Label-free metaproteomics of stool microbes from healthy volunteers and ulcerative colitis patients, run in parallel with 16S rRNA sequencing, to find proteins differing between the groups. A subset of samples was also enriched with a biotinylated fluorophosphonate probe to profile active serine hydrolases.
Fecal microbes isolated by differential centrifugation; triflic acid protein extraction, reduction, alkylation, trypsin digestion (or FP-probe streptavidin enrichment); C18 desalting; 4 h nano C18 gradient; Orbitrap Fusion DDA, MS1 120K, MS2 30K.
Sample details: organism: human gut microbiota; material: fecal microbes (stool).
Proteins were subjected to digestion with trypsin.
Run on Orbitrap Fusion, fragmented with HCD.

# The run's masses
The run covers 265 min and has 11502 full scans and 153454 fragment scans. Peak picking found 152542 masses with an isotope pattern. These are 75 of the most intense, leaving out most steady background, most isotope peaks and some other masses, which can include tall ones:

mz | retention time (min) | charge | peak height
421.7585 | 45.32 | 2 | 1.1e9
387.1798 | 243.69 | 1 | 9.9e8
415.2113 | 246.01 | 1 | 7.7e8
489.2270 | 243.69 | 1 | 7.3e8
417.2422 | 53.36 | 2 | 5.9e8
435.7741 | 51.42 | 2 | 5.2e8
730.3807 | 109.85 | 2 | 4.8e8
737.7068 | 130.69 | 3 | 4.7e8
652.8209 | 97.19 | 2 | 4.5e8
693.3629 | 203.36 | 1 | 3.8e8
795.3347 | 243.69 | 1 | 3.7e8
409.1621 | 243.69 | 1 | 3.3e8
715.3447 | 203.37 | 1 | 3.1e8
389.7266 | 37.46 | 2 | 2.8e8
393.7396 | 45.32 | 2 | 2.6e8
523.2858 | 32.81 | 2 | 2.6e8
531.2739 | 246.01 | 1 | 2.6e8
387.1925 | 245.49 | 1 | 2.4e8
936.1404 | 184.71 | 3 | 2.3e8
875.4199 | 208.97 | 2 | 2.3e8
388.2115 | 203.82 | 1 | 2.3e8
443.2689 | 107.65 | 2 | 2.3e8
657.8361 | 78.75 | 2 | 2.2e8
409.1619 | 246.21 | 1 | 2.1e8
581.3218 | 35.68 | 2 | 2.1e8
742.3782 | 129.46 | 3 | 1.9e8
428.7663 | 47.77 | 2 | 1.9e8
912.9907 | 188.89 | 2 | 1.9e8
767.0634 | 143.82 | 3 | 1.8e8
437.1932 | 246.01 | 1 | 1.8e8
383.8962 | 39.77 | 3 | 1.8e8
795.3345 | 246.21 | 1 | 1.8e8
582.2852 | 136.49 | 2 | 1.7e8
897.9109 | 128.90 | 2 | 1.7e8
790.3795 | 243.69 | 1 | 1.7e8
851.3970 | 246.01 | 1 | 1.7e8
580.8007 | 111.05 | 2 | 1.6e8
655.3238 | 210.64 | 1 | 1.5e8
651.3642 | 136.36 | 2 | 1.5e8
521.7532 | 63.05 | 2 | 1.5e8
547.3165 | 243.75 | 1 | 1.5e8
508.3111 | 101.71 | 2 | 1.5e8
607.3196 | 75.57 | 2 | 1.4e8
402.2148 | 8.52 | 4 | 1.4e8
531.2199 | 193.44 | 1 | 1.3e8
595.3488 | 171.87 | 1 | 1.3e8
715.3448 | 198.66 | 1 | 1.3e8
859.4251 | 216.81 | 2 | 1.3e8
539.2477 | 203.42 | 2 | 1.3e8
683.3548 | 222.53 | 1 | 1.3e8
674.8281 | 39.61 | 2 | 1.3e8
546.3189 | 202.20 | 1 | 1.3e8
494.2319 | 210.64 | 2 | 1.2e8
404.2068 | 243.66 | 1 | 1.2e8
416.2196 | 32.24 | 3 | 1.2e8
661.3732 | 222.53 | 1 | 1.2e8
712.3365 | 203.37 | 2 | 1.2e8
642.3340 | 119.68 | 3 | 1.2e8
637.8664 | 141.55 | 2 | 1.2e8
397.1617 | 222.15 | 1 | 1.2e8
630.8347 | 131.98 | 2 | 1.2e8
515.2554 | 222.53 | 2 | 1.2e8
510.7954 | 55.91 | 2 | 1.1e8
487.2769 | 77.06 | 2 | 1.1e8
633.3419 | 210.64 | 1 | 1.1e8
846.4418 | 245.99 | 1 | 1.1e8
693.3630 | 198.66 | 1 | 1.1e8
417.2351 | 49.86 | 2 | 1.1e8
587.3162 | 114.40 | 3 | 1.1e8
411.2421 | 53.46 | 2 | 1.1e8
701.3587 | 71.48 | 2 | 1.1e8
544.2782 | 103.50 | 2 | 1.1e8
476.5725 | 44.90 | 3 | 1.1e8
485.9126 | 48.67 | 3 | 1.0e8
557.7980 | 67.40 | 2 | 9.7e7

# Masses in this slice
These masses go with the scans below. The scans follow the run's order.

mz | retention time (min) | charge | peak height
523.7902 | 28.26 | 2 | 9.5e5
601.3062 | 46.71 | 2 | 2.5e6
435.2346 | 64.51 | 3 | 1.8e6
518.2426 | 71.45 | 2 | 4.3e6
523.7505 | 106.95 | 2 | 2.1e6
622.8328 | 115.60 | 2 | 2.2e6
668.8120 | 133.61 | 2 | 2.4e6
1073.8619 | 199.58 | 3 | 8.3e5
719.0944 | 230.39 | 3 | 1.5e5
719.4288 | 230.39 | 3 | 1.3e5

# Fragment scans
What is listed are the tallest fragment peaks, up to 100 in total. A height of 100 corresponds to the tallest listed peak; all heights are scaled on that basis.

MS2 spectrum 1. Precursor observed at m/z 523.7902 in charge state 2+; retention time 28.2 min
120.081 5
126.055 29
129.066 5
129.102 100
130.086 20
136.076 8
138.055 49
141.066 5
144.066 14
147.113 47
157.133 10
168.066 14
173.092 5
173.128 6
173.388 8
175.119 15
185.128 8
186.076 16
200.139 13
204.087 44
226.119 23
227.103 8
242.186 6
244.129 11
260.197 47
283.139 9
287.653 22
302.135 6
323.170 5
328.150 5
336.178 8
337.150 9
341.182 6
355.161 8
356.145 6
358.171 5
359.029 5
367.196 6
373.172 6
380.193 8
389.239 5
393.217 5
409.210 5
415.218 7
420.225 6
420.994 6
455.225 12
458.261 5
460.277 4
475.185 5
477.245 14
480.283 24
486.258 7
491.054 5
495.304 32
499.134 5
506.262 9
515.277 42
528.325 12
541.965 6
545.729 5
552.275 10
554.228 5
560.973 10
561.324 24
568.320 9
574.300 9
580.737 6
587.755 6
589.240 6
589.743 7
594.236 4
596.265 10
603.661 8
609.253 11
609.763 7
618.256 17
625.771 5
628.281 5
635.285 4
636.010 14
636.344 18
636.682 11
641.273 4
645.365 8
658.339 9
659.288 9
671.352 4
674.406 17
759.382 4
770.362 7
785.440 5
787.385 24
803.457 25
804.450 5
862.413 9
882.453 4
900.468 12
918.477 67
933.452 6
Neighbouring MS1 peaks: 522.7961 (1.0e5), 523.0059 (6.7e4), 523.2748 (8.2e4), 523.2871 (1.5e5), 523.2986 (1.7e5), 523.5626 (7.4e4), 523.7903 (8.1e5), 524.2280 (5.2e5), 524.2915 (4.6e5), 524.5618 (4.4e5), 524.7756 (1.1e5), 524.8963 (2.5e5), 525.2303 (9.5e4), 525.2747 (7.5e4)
Matched peaks: 147.113 -> y1 +K, 260.197 -> y2 +L, 389.239 -> y3 +E, 460.277 -> y4 +A, 561.324 -> y5 +T, 674.406 -> y6 +I, 803.457 -> y7 +E, 918.477 -> y8 +D, 244.129 -> b2 +KD, 373.172 -> b3 +E, 486.258 -> b4 +I, 658.339 -> b6 +TA, 787.385 -> b7 +E, 900.468 -> b8 +L, 129.102 -> y1-H2O, 130.086 -> y1-NH3, 242.186 -> y2-H2O, 785.440 -> y7-H2O, 226.119 -> b2-H2O, 227.103 -> b2-NH3, 355.161 -> b3-H2O, 356.145 -> b3-NH3, 770.362 -> b7-NH3, 882.453 -> b8-H2O, 458.261 -> a4, 515.277 -> parent-NH3^2+, 302.135 -> int TAE, 415.218 -> int EITA
Peptide candidates:
- KDEITAELK | 99%

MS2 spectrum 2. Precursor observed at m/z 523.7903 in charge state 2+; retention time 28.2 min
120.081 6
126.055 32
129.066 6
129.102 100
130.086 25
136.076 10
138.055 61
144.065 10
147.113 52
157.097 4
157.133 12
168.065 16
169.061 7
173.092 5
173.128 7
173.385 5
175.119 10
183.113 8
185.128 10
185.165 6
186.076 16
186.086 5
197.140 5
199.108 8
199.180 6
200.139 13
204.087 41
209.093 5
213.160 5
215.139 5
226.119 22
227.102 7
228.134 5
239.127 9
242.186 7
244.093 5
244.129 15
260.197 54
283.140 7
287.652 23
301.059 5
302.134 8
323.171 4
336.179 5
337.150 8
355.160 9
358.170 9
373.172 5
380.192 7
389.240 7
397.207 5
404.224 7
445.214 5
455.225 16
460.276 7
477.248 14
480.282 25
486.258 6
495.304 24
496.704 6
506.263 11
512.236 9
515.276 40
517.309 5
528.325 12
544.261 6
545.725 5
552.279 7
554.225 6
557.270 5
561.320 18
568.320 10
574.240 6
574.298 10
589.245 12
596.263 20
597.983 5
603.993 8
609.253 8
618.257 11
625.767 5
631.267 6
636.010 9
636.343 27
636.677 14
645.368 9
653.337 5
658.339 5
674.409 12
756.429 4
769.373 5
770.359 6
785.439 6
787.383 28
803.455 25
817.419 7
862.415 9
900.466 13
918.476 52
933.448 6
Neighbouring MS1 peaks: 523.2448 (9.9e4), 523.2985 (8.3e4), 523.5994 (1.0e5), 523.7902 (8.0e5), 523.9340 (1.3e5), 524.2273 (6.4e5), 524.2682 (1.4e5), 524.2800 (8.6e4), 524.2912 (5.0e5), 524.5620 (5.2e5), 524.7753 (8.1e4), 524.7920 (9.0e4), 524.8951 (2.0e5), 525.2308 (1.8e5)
The same precursor as scan 1 and at about the same time. Recurring here: that scan's y1, y2, y3, y4, y5, y6, y7 and y8.
Matched peaks: 147.113 -> y1 +K, 260.197 -> y2 +L, 389.240 -> y3 +E, 460.276 -> y4 +A, 561.320 -> y5 +T, 674.409 -> y6 +I, 803.455 -> y7 +E, 918.476 -> y8 +D, 244.129 -> b2 +KD, 373.172 -> b3 +E, 486.258 -> b4 +I, 658.339 -> b6 +TA, 787.383 -> b7 +E, 900.466 -> b8 +L, 129.102 -> y1-H2O, 130.086 -> y1-NH3, 242.186 -> y2-H2O, 785.439 -> y7-H2O, 226.119 -> b2-H2O, 227.102 -> b2-NH3, 355.160 -> b3-H2O, 769.373 -> b7-H2O, 770.359 -> b7-NH3, 515.276 -> parent-NH3^2+, 302.134 -> int TAE
Peptide candidates:
- KDEITAELK | 99%

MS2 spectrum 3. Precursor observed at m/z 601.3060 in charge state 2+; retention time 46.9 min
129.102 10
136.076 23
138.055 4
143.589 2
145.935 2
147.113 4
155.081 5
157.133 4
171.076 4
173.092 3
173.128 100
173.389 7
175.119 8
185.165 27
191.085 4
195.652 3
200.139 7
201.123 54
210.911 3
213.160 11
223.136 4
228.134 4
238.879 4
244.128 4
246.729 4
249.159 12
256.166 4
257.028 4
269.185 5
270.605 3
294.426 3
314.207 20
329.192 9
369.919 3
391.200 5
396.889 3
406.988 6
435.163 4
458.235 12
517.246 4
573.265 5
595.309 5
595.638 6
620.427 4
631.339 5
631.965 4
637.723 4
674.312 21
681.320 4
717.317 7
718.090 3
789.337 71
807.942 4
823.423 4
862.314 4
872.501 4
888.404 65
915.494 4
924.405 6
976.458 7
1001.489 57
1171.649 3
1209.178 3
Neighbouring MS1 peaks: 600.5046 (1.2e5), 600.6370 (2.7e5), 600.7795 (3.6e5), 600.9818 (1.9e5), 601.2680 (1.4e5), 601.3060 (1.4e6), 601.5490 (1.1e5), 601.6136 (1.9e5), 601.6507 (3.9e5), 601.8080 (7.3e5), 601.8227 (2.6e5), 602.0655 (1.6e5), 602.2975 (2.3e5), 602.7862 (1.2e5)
Matched peaks: 175.119 -> y1 +R, 329.192 -> y3 +GP, 458.235 -> y4 +E, 573.265 -> y5 +D, 674.312 -> y6 +T, 789.337 -> y7 +D, 888.404 -> y8 +V, 1001.489 -> y9 +I, 201.123 -> b2 +TV, 314.207 -> b3 +I, 173.128 -> a2, 155.081 -> int GP, 185.165 -> int VI-CO, 213.160 -> int VI
Peptide candidates:
- TVIVDTDEGPR | 99%

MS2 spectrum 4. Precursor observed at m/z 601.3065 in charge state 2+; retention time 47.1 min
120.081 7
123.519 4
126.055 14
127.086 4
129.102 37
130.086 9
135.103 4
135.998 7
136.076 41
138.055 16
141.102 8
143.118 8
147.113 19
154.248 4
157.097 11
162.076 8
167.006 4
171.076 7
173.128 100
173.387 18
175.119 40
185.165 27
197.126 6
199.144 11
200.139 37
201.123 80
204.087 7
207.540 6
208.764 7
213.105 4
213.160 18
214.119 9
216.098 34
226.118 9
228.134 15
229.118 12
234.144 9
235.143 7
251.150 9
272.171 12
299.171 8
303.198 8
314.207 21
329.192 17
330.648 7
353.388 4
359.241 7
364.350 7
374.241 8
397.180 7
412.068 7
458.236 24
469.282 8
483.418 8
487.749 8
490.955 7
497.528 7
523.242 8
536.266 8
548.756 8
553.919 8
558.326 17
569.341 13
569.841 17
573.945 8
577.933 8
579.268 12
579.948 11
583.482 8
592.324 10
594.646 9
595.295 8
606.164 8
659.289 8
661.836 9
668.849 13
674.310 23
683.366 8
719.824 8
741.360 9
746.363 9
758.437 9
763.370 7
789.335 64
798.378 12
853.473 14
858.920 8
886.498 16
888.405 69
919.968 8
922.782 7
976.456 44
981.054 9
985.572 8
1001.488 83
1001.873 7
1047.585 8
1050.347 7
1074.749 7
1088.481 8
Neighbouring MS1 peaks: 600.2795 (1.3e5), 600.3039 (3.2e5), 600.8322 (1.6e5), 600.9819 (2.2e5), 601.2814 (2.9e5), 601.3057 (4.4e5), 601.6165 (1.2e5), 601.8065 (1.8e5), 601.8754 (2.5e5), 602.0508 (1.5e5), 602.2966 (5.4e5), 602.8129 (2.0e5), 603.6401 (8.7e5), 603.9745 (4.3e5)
Same precursor as scan 3 and at about the same time. The peaks in common include scan 3's b3, y1, y3, y4, y6, y7, y8 and y9.
Matched peaks: 175.119 -> y1 +R, 272.171 -> y2 +P, 329.192 -> y3 +G, 458.236 -> y4 +E, 674.310 -> y6 +TD, 789.335 -> y7 +D, 888.405 -> y8 +V, 1001.488 -> y9 +I, 201.123 -> b2 +TV, 314.207 -> b3 +I, 173.128 -> a2
Peptide candidates:
- TVIVDTDEGPR | 99%

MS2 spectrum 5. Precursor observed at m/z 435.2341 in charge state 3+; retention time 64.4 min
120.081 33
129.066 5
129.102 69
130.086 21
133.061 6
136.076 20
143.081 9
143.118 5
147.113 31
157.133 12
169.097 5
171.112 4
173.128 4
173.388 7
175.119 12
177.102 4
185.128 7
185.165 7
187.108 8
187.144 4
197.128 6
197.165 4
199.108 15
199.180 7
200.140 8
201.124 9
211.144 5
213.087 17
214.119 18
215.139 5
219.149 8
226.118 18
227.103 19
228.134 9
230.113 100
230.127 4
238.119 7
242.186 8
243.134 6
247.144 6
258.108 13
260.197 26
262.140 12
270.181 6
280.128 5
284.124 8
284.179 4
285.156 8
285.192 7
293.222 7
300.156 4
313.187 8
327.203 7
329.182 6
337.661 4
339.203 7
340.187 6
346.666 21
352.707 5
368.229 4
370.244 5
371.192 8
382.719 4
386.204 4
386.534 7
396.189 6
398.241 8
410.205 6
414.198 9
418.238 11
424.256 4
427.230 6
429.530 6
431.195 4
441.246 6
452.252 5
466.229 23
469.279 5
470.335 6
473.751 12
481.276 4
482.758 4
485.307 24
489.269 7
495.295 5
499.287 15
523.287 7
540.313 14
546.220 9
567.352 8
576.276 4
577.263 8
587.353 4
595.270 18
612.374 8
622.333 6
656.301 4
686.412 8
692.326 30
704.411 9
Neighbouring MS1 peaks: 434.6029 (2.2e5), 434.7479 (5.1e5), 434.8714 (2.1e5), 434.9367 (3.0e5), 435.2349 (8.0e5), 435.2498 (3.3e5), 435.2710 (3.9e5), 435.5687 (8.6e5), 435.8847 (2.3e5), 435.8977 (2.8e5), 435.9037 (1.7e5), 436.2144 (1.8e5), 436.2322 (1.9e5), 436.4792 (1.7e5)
Matched peaks: 147.113 -> y1 +K, 262.140 -> y2 +D, 466.229 -> y4 +GF, 595.270 -> y5 +E, 692.326 -> y6 +P, 346.666 -> y6^2+, 242.186 -> b2 +LK, 370.244 -> b4 +AG, 499.287 -> b5 +E, 612.374 -> b6 +L, 129.102 -> y1-H2O, 130.086 -> y1-NH3, 577.263 -> y5-H2O, 337.661 -> y6-H2O^2+, 481.276 -> b5-H2O, 258.108 -> int AGE, 284.124 -> int PEG, 300.156 -> int GEL, 340.187 -> int ELP, 371.192 -> int AGEL, 386.204 -> int KAGE, 431.195 -> int PEGF, 546.220 -> int PEGFD, 120.081 -> F immonium
Peptide candidates:
- LKAGELPEGFDK | 98%

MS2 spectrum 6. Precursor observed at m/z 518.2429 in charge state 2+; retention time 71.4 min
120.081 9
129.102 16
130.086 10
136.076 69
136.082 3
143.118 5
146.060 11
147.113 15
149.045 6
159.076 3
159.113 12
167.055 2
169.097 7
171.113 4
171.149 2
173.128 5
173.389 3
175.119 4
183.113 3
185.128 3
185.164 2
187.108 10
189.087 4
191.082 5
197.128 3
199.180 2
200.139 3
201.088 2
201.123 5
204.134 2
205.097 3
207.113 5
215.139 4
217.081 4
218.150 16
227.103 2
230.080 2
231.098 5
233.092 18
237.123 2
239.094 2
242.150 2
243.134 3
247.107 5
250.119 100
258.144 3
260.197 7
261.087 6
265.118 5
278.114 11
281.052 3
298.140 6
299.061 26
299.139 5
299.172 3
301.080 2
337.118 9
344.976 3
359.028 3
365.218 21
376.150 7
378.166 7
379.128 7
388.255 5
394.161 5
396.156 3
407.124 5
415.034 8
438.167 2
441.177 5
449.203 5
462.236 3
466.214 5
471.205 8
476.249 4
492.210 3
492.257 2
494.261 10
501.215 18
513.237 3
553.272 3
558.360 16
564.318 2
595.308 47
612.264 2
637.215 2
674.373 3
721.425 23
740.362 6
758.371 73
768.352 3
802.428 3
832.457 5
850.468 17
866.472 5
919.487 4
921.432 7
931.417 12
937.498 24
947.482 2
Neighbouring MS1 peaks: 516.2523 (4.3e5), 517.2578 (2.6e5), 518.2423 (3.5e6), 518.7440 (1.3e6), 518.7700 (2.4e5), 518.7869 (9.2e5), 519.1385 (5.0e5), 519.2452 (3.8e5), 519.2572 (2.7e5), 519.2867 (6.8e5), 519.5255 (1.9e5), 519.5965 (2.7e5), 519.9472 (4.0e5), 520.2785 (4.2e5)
Matched peaks: 147.113 -> y1 +K, 218.150 -> y2 +A, 365.218 -> y3 +F, 494.261 -> y4 +E, 595.308 -> y5 +T, 758.371 -> y6 +Y, 921.432 -> y7 +Y, 278.114 -> b2 +NY, 441.177 -> b3 +Y, 129.102 -> y1-H2O, 130.086 -> y1-NH3, 200.139 -> y2-H2O, 201.123 -> y2-NH3, 476.249 -> y4-H2O, 740.362 -> y6-H2O, 261.087 -> b2-NH3, 250.119 -> a2, 231.098 -> int TE, 237.123 -> int YT-CO, 247.107 -> int YT-H2O, 265.118 -> int YT, 376.150 -> int YTE-H2O, 378.166 -> int TEF, 394.161 -> int YTE, 449.203 -> int TEFA, 120.081 -> F immonium, 136.076 -> Y immonium
Peptide candidates:
- NYYTEFAK | 99%

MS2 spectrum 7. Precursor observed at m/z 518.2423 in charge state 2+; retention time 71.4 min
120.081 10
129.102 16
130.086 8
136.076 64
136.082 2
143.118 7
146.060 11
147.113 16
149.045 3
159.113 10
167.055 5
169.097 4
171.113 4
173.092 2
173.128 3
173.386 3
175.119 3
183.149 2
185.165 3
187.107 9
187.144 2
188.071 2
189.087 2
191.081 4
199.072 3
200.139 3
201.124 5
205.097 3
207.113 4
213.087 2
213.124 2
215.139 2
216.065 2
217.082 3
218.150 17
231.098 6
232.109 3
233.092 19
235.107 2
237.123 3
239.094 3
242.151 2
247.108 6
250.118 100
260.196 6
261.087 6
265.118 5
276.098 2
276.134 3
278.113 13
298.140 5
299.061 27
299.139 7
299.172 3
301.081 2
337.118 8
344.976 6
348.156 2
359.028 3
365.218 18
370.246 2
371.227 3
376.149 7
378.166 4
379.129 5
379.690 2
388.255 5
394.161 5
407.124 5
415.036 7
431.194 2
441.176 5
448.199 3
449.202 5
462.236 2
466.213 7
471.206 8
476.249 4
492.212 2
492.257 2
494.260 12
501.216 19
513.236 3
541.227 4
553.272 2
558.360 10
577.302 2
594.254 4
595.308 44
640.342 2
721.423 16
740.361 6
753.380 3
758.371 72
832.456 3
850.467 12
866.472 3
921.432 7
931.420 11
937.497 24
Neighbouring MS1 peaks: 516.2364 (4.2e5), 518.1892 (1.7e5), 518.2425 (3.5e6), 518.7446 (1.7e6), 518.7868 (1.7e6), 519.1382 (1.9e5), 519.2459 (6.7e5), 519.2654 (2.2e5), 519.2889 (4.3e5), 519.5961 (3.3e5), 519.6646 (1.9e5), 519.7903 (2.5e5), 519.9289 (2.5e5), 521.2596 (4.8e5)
Same precursor as scan 6 and at about the same time. Shared peaks include scan 6's b3, y1, y2, y3, y4, y5, y6 and y7.
Matched peaks: 147.113 -> y1 +K, 218.150 -> y2 +A, 365.218 -> y3 +F, 494.260 -> y4 +E, 595.308 -> y5 +T, 758.371 -> y6 +Y, 379.690 -> y6^2+, 921.432 -> y7 +Y, 278.113 -> b2 +NY, 441.176 -> b3 +Y, 129.102 -> y1-H2O, 130.086 -> y1-NH3, 200.139 -> y2-H2O, 201.124 -> y2-NH3, 476.249 -> y4-H2O, 577.302 -> y5-H2O, 740.361 -> y6-H2O, 261.087 -> b2-NH3, 250.118 -> a2, 213.087 -> int TE-H2O, 231.098 -> int TE, 237.123 -> int YT-CO, 247.108 -> int YT-H2O, 265.118 -> int YT, 348.156 -> int EFA, 376.149 -> int YTE-H2O, 378.166 -> int TEF, 394.161 -> int YTE, 449.202 -> int TEFA, 541.227 -> int YTEF, 120.081 -> F immonium, 136.076 -> Y immonium
Peptide candidates:
- NYYTEFAK | 99%

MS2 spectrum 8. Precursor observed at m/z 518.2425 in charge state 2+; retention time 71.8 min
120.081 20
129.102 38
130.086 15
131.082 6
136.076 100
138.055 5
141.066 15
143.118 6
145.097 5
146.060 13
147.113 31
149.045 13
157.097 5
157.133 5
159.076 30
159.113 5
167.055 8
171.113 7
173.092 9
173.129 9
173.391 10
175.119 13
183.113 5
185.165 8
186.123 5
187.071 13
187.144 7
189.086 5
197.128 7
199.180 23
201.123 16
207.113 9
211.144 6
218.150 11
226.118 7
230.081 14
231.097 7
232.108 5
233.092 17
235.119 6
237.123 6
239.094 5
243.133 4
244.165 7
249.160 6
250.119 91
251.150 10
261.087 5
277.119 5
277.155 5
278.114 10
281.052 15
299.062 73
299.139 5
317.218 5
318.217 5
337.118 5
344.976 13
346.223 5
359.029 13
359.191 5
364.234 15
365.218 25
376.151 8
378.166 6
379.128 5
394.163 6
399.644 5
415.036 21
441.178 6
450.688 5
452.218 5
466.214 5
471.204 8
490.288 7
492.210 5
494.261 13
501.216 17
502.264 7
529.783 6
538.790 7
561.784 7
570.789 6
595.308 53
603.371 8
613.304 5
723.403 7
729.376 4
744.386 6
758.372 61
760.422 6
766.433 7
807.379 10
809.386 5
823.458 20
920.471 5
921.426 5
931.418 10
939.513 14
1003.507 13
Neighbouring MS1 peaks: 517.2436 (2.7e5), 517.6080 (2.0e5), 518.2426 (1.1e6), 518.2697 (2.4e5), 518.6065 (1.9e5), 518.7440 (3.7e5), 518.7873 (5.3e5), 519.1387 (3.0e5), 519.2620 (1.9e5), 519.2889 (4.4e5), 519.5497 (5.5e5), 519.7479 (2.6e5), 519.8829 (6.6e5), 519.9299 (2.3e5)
Same precursor as scan 7 and at about the same time. Recurring here: that scan's b2, b3, y1, y2, y3, y4, y5 and y6.
Matched peaks: 147.113 -> y1 +K, 218.150 -> y2 +A, 365.218 -> y3 +F, 494.261 -> y4 +E, 595.308 -> y5 +T, 758.372 -> y6 +Y, 278.114 -> b2 +NY, 441.178 -> b3 +Y, 129.102 -> y1-H2O, 130.086 -> y1-NH3, 201.123 -> y2-NH3, 452.218 -> y7-H2O^2+, 261.087 -> b2-NH3, 250.119 -> a2, 376.151 -> int YTE-H2O, 378.166 -> int TEF, 394.163 -> int YTE, 120.081 -> F immonium, 136.076 -> Y immonium
Peptide candidates:
- NYYTEFAK | 98%

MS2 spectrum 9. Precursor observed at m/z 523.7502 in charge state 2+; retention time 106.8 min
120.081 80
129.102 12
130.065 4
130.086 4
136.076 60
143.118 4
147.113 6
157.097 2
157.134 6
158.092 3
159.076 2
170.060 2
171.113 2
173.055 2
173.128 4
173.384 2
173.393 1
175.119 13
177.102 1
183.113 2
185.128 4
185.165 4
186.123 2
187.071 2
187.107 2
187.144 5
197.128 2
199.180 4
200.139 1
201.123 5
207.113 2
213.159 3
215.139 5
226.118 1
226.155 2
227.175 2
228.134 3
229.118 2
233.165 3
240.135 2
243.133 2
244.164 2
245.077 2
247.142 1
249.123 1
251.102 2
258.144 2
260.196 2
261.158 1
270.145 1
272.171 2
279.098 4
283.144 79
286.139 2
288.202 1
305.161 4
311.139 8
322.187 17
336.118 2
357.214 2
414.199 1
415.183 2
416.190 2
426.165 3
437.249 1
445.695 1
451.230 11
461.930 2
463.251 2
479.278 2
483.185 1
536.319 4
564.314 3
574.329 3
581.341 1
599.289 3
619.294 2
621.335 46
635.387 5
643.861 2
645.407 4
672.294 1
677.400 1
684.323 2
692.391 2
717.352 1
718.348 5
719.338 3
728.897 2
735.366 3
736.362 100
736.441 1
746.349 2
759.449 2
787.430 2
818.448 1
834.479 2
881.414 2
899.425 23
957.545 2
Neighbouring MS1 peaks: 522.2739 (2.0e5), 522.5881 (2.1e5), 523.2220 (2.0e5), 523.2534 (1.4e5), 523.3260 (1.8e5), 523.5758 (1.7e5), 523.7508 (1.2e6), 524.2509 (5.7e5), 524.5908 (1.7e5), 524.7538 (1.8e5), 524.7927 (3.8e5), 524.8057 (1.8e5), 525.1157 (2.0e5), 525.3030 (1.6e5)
Matched peaks: 175.119 -> y1 +R, 322.187 -> y2 +F, 451.230 -> y3 +E, 564.314 -> y4 +I, 621.335 -> y5 +G, 736.362 -> y6 +D, 899.425 -> y7 +Y, 311.139 -> b2 +FY, 426.165 -> b3 +D, 483.185 -> b4 +G, 158.092 -> y1-NH3, 305.161 -> y2-NH3, 718.348 -> y6-H2O, 719.338 -> y6-NH3, 881.414 -> y7-H2O, 283.144 -> a2, 143.118 -> int GI-CO, 171.113 -> int GI, 173.055 -> int DG, 215.139 -> int IE-CO, 243.133 -> int IE, 251.102 -> int YD-CO, 279.098 -> int YD, 286.139 -> int DGI, 336.118 -> int YDG, 415.183 -> int DGIE, 120.081 -> F immonium, 136.076 -> Y immonium
Peptide candidates:
- FYDGIEFR | 99%

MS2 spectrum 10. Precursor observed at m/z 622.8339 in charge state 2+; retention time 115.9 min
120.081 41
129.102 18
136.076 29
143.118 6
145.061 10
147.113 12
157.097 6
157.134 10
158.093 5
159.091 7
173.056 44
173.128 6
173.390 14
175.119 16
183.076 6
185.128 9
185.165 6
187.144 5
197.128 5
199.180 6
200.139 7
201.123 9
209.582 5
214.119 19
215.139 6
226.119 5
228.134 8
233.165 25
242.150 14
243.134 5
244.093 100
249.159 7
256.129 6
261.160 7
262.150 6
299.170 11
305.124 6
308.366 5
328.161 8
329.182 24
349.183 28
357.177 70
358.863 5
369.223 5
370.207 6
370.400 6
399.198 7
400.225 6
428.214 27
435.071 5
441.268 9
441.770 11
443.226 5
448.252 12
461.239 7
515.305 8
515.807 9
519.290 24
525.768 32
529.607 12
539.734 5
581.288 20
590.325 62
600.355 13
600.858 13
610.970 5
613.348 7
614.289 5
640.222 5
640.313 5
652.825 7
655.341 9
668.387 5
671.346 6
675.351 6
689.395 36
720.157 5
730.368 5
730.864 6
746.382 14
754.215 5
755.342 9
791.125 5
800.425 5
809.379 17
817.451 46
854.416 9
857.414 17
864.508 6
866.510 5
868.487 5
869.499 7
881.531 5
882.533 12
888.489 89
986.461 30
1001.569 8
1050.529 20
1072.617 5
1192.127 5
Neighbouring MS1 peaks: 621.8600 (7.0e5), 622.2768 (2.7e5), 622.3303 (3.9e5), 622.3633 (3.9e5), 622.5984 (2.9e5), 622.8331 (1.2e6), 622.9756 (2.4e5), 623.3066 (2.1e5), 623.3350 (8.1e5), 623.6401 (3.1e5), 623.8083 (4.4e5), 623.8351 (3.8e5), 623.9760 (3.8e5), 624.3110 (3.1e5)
Matched peaks: 175.119 -> y1 +R, 262.150 -> y2 +S, 349.183 -> y3 +S, 448.252 -> y4 +V, 519.290 -> y5 +A, 590.325 -> y6 +A, 689.395 -> y7 +V, 817.451 -> y8 +Q, 888.489 -> y9 +A, 1001.569 -> y10 +I, 1072.617 -> y11 +A, 173.056 -> b1 +(carb)-E, 244.093 -> b2 +A, 357.177 -> b3 +I, 428.214 -> b4 +A, 655.341 -> b6 +QV, 158.093 -> y1-NH3, 800.425 -> y8-NH3, 400.225 -> y8-H2O^2+, 145.061 -> a1, 329.182 -> a3, 157.134 -> int AI-CO, 185.128 -> int AI, 200.139 -> int QV-CO, 228.134 -> int QV, 242.150 -> int VAA, 299.170 -> int AQV, 370.207 -> int AQVA
Peptide candidates:
- (carb)-EAIAQVAAVSSR | 90%

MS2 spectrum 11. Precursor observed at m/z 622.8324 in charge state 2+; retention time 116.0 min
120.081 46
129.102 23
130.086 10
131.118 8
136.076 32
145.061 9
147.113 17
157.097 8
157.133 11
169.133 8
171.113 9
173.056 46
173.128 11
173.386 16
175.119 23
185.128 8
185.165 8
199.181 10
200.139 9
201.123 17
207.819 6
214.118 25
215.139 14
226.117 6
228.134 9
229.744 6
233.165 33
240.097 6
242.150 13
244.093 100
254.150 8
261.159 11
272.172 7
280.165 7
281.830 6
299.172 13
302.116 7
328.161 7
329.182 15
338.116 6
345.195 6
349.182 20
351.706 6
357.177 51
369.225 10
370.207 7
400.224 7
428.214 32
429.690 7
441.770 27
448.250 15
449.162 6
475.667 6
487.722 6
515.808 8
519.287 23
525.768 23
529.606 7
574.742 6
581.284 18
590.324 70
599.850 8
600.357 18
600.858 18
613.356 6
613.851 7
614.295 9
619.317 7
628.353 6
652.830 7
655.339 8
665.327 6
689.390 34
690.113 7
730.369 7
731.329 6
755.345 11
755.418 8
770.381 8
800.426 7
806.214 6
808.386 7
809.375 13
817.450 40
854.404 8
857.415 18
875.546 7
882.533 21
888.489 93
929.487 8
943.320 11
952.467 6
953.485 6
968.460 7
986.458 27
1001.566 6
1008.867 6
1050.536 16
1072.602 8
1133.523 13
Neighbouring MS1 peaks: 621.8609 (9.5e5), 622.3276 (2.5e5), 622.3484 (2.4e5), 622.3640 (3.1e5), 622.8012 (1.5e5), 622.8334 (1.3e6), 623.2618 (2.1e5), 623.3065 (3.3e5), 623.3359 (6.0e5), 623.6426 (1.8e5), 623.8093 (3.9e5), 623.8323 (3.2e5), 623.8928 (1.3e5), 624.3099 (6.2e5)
Same precursor as scan 10 and at about the same time. The peaks in common include that scan's y4, y5, y6, y7, y8, y9, y10 and y11.
Matched peaks: 175.119 -> y1 +R, 349.182 -> y3 +SS, 448.250 -> y4 +V, 519.287 -> y5 +A, 590.324 -> y6 +A, 689.390 -> y7 +V, 345.195 -> y7^2+, 817.450 -> y8 +Q, 888.489 -> y9 +A, 1001.566 -> y10 +I, 1072.602 -> y11 +A, 173.056 -> b1 +(carb)-E, 244.093 -> b2 +A, 357.177 -> b3 +I, 428.214 -> b4 +A, 655.339 -> b6 +QV, 800.426 -> y8-NH3, 400.224 -> y8-H2O^2+, 145.061 -> a1, 329.182 -> a3, 157.133 -> int AI-CO, 171.113 -> int VA, 185.128 -> int AI, 200.139 -> int QV-CO, 228.134 -> int QV, 242.150 -> int VAA, 299.172 -> int AQV, 370.207 -> int AQVA
Peptide candidates:
- (carb)-EAIAQVAAVSSR | 90%

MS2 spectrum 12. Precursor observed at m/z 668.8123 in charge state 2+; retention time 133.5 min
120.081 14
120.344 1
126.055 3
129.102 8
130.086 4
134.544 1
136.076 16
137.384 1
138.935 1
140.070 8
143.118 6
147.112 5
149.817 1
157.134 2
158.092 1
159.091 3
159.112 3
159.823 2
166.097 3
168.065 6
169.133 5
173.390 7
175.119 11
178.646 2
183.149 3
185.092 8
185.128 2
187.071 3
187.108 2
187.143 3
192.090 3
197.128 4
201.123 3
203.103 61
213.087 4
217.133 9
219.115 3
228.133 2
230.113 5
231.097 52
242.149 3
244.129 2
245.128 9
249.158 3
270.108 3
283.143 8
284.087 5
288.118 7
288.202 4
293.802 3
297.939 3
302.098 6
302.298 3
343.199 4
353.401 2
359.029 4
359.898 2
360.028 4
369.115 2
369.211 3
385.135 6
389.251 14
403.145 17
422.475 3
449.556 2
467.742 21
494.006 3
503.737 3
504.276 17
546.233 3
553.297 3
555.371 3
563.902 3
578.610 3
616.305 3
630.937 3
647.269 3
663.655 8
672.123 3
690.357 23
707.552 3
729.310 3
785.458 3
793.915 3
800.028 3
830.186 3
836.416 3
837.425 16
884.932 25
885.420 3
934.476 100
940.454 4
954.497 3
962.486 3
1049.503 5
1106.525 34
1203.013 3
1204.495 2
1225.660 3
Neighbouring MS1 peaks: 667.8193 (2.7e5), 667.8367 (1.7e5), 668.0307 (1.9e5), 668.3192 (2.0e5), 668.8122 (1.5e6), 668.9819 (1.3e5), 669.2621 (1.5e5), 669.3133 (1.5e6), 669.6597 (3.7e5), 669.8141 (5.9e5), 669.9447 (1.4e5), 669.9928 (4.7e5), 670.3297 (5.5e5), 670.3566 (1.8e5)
Matched peaks: 175.119 -> y1 +R, 288.202 -> y2 +I, 389.251 -> y3 +T, 504.276 -> y4 +D, 690.357 -> y5 +W, 837.425 -> y6 +F, 934.476 -> y7 +P, 467.742 -> y7^2+, 1049.503 -> y8 +D, 1106.525 -> y9 +G, 231.097 -> b2 +TE, 288.118 -> b3 +G, 403.145 -> b4 +D, 647.269 -> b6 +PF, 158.092 -> y1-NH3, 213.087 -> b2-H2O, 270.108 -> b3-H2O, 385.135 -> b4-H2O, 203.103 -> a2, 187.071 -> int EG, 217.133 -> int PF-CO, 245.128 -> int PF, 284.087 -> int EGD-H2O, 302.098 -> int EGD, 546.233 -> int DPFW, 120.081 -> F immonium, 159.091 -> W immonium
Peptide candidates:
- TEGDPFWDTIR | 99%

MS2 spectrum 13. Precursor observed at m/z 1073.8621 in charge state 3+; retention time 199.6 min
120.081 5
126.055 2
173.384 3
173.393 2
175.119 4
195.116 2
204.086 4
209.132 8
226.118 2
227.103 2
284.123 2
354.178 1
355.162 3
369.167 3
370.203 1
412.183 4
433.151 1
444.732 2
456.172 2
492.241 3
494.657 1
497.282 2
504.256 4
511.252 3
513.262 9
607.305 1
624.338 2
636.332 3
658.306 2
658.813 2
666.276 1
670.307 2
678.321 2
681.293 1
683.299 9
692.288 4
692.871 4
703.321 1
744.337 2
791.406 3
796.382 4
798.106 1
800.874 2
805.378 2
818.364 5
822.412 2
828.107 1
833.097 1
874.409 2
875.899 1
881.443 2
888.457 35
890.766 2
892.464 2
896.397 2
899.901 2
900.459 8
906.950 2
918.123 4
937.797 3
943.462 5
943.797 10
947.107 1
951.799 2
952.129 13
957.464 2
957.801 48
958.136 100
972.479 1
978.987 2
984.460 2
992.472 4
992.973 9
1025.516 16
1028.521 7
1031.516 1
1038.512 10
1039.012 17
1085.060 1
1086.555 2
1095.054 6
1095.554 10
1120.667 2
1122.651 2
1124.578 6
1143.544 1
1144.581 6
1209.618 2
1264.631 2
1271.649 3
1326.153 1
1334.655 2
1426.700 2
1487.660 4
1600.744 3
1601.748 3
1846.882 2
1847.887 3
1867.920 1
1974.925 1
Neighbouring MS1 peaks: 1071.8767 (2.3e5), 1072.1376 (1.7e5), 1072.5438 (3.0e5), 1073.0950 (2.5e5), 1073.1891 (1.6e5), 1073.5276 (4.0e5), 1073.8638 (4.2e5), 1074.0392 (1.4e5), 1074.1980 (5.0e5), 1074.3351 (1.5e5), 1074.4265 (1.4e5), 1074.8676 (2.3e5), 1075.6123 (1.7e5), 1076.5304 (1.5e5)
Matched peaks: nothing assigned
Peptide candidates: unassigned

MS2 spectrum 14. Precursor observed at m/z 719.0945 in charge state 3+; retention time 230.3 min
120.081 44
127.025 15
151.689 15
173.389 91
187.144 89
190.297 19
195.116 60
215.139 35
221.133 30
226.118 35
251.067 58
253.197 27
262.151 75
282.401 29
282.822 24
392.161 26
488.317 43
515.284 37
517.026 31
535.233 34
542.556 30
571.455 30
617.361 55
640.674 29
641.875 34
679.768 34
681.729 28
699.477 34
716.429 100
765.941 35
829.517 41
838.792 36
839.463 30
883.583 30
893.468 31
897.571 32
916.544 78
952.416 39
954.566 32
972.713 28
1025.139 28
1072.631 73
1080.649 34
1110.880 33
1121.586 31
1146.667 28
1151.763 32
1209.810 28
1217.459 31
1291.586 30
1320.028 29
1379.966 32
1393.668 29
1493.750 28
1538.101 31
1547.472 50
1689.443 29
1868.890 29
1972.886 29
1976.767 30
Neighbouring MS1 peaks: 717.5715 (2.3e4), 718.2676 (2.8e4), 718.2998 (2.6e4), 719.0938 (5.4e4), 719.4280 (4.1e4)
Matched peaks: 262.151 -> y2 +SR, 488.317 -> y4 +IL, 617.361 -> y5 +E, 716.429 -> y6 +V, 829.517 -> y7 +L, 916.544 -> y8 +S, 1072.631 -> y10 +GV, 215.139 -> b2 +TI, 515.284 -> b5 +TAQ, 839.463 -> b8-H2O, 187.144 -> a2
Peptide candidates:
- TITAQLQTLLGVSLVEILSR | 90%

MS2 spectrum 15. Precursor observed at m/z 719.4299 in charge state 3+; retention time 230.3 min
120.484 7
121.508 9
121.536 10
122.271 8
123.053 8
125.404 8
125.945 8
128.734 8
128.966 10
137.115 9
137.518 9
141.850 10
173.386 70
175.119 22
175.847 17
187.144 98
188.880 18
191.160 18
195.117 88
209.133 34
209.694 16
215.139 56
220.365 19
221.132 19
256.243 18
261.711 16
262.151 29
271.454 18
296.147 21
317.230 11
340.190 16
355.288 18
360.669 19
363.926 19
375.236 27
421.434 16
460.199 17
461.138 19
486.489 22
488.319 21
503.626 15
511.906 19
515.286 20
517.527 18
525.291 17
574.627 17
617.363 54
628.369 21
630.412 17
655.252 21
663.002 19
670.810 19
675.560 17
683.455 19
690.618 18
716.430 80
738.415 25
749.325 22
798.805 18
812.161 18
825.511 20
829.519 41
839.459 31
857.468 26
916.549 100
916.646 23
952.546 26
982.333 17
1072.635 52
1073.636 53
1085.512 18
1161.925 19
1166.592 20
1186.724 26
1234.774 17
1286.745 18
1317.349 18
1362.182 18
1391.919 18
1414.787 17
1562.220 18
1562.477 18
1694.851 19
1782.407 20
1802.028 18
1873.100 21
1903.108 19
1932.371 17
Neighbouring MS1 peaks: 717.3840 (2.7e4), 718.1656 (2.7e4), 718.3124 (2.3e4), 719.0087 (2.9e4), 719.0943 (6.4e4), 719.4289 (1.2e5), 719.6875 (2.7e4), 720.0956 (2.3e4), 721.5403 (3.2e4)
Matched peaks: 175.119 -> y1 +R, 262.151 -> y2 +S, 375.236 -> y3 +L, 488.319 -> y4 +I, 617.363 -> y5 +E, 716.430 -> y6 +V, 829.519 -> y7 +L, 916.549 -> y8 +S, 1072.635 -> y10 +GV, 215.139 -> b2 +TI, 515.286 -> b5 +TAQ, 628.369 -> b6 +L, 857.468 -> b8 +QT, 738.415 -> b7-H2O, 839.459 -> b8-H2O, 952.546 -> b9-H2O, 187.144 -> a2, 1073.636 -> y10 isotope
Peptide candidates:
- TITAQLQTLLGVSLVEILSR with an M+1 precursor | 99%

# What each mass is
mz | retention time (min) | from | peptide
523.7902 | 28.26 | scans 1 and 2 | KDEITAELK
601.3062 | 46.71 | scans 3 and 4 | TVIVDTDEGPR
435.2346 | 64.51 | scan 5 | LKAGELPEGFDK
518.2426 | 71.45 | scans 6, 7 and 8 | NYYTEFAK
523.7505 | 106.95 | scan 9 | FYDGIEFR
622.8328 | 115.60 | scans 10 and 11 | (carb)-EAIAQVAAVSSR
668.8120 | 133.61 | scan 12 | TEGDPFWDTIR
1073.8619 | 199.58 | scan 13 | no label
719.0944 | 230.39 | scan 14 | TITAQLQTLLGVSLVEILSR
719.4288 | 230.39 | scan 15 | TITAQLQTLLGVSLVEILSR with an M+1 precursor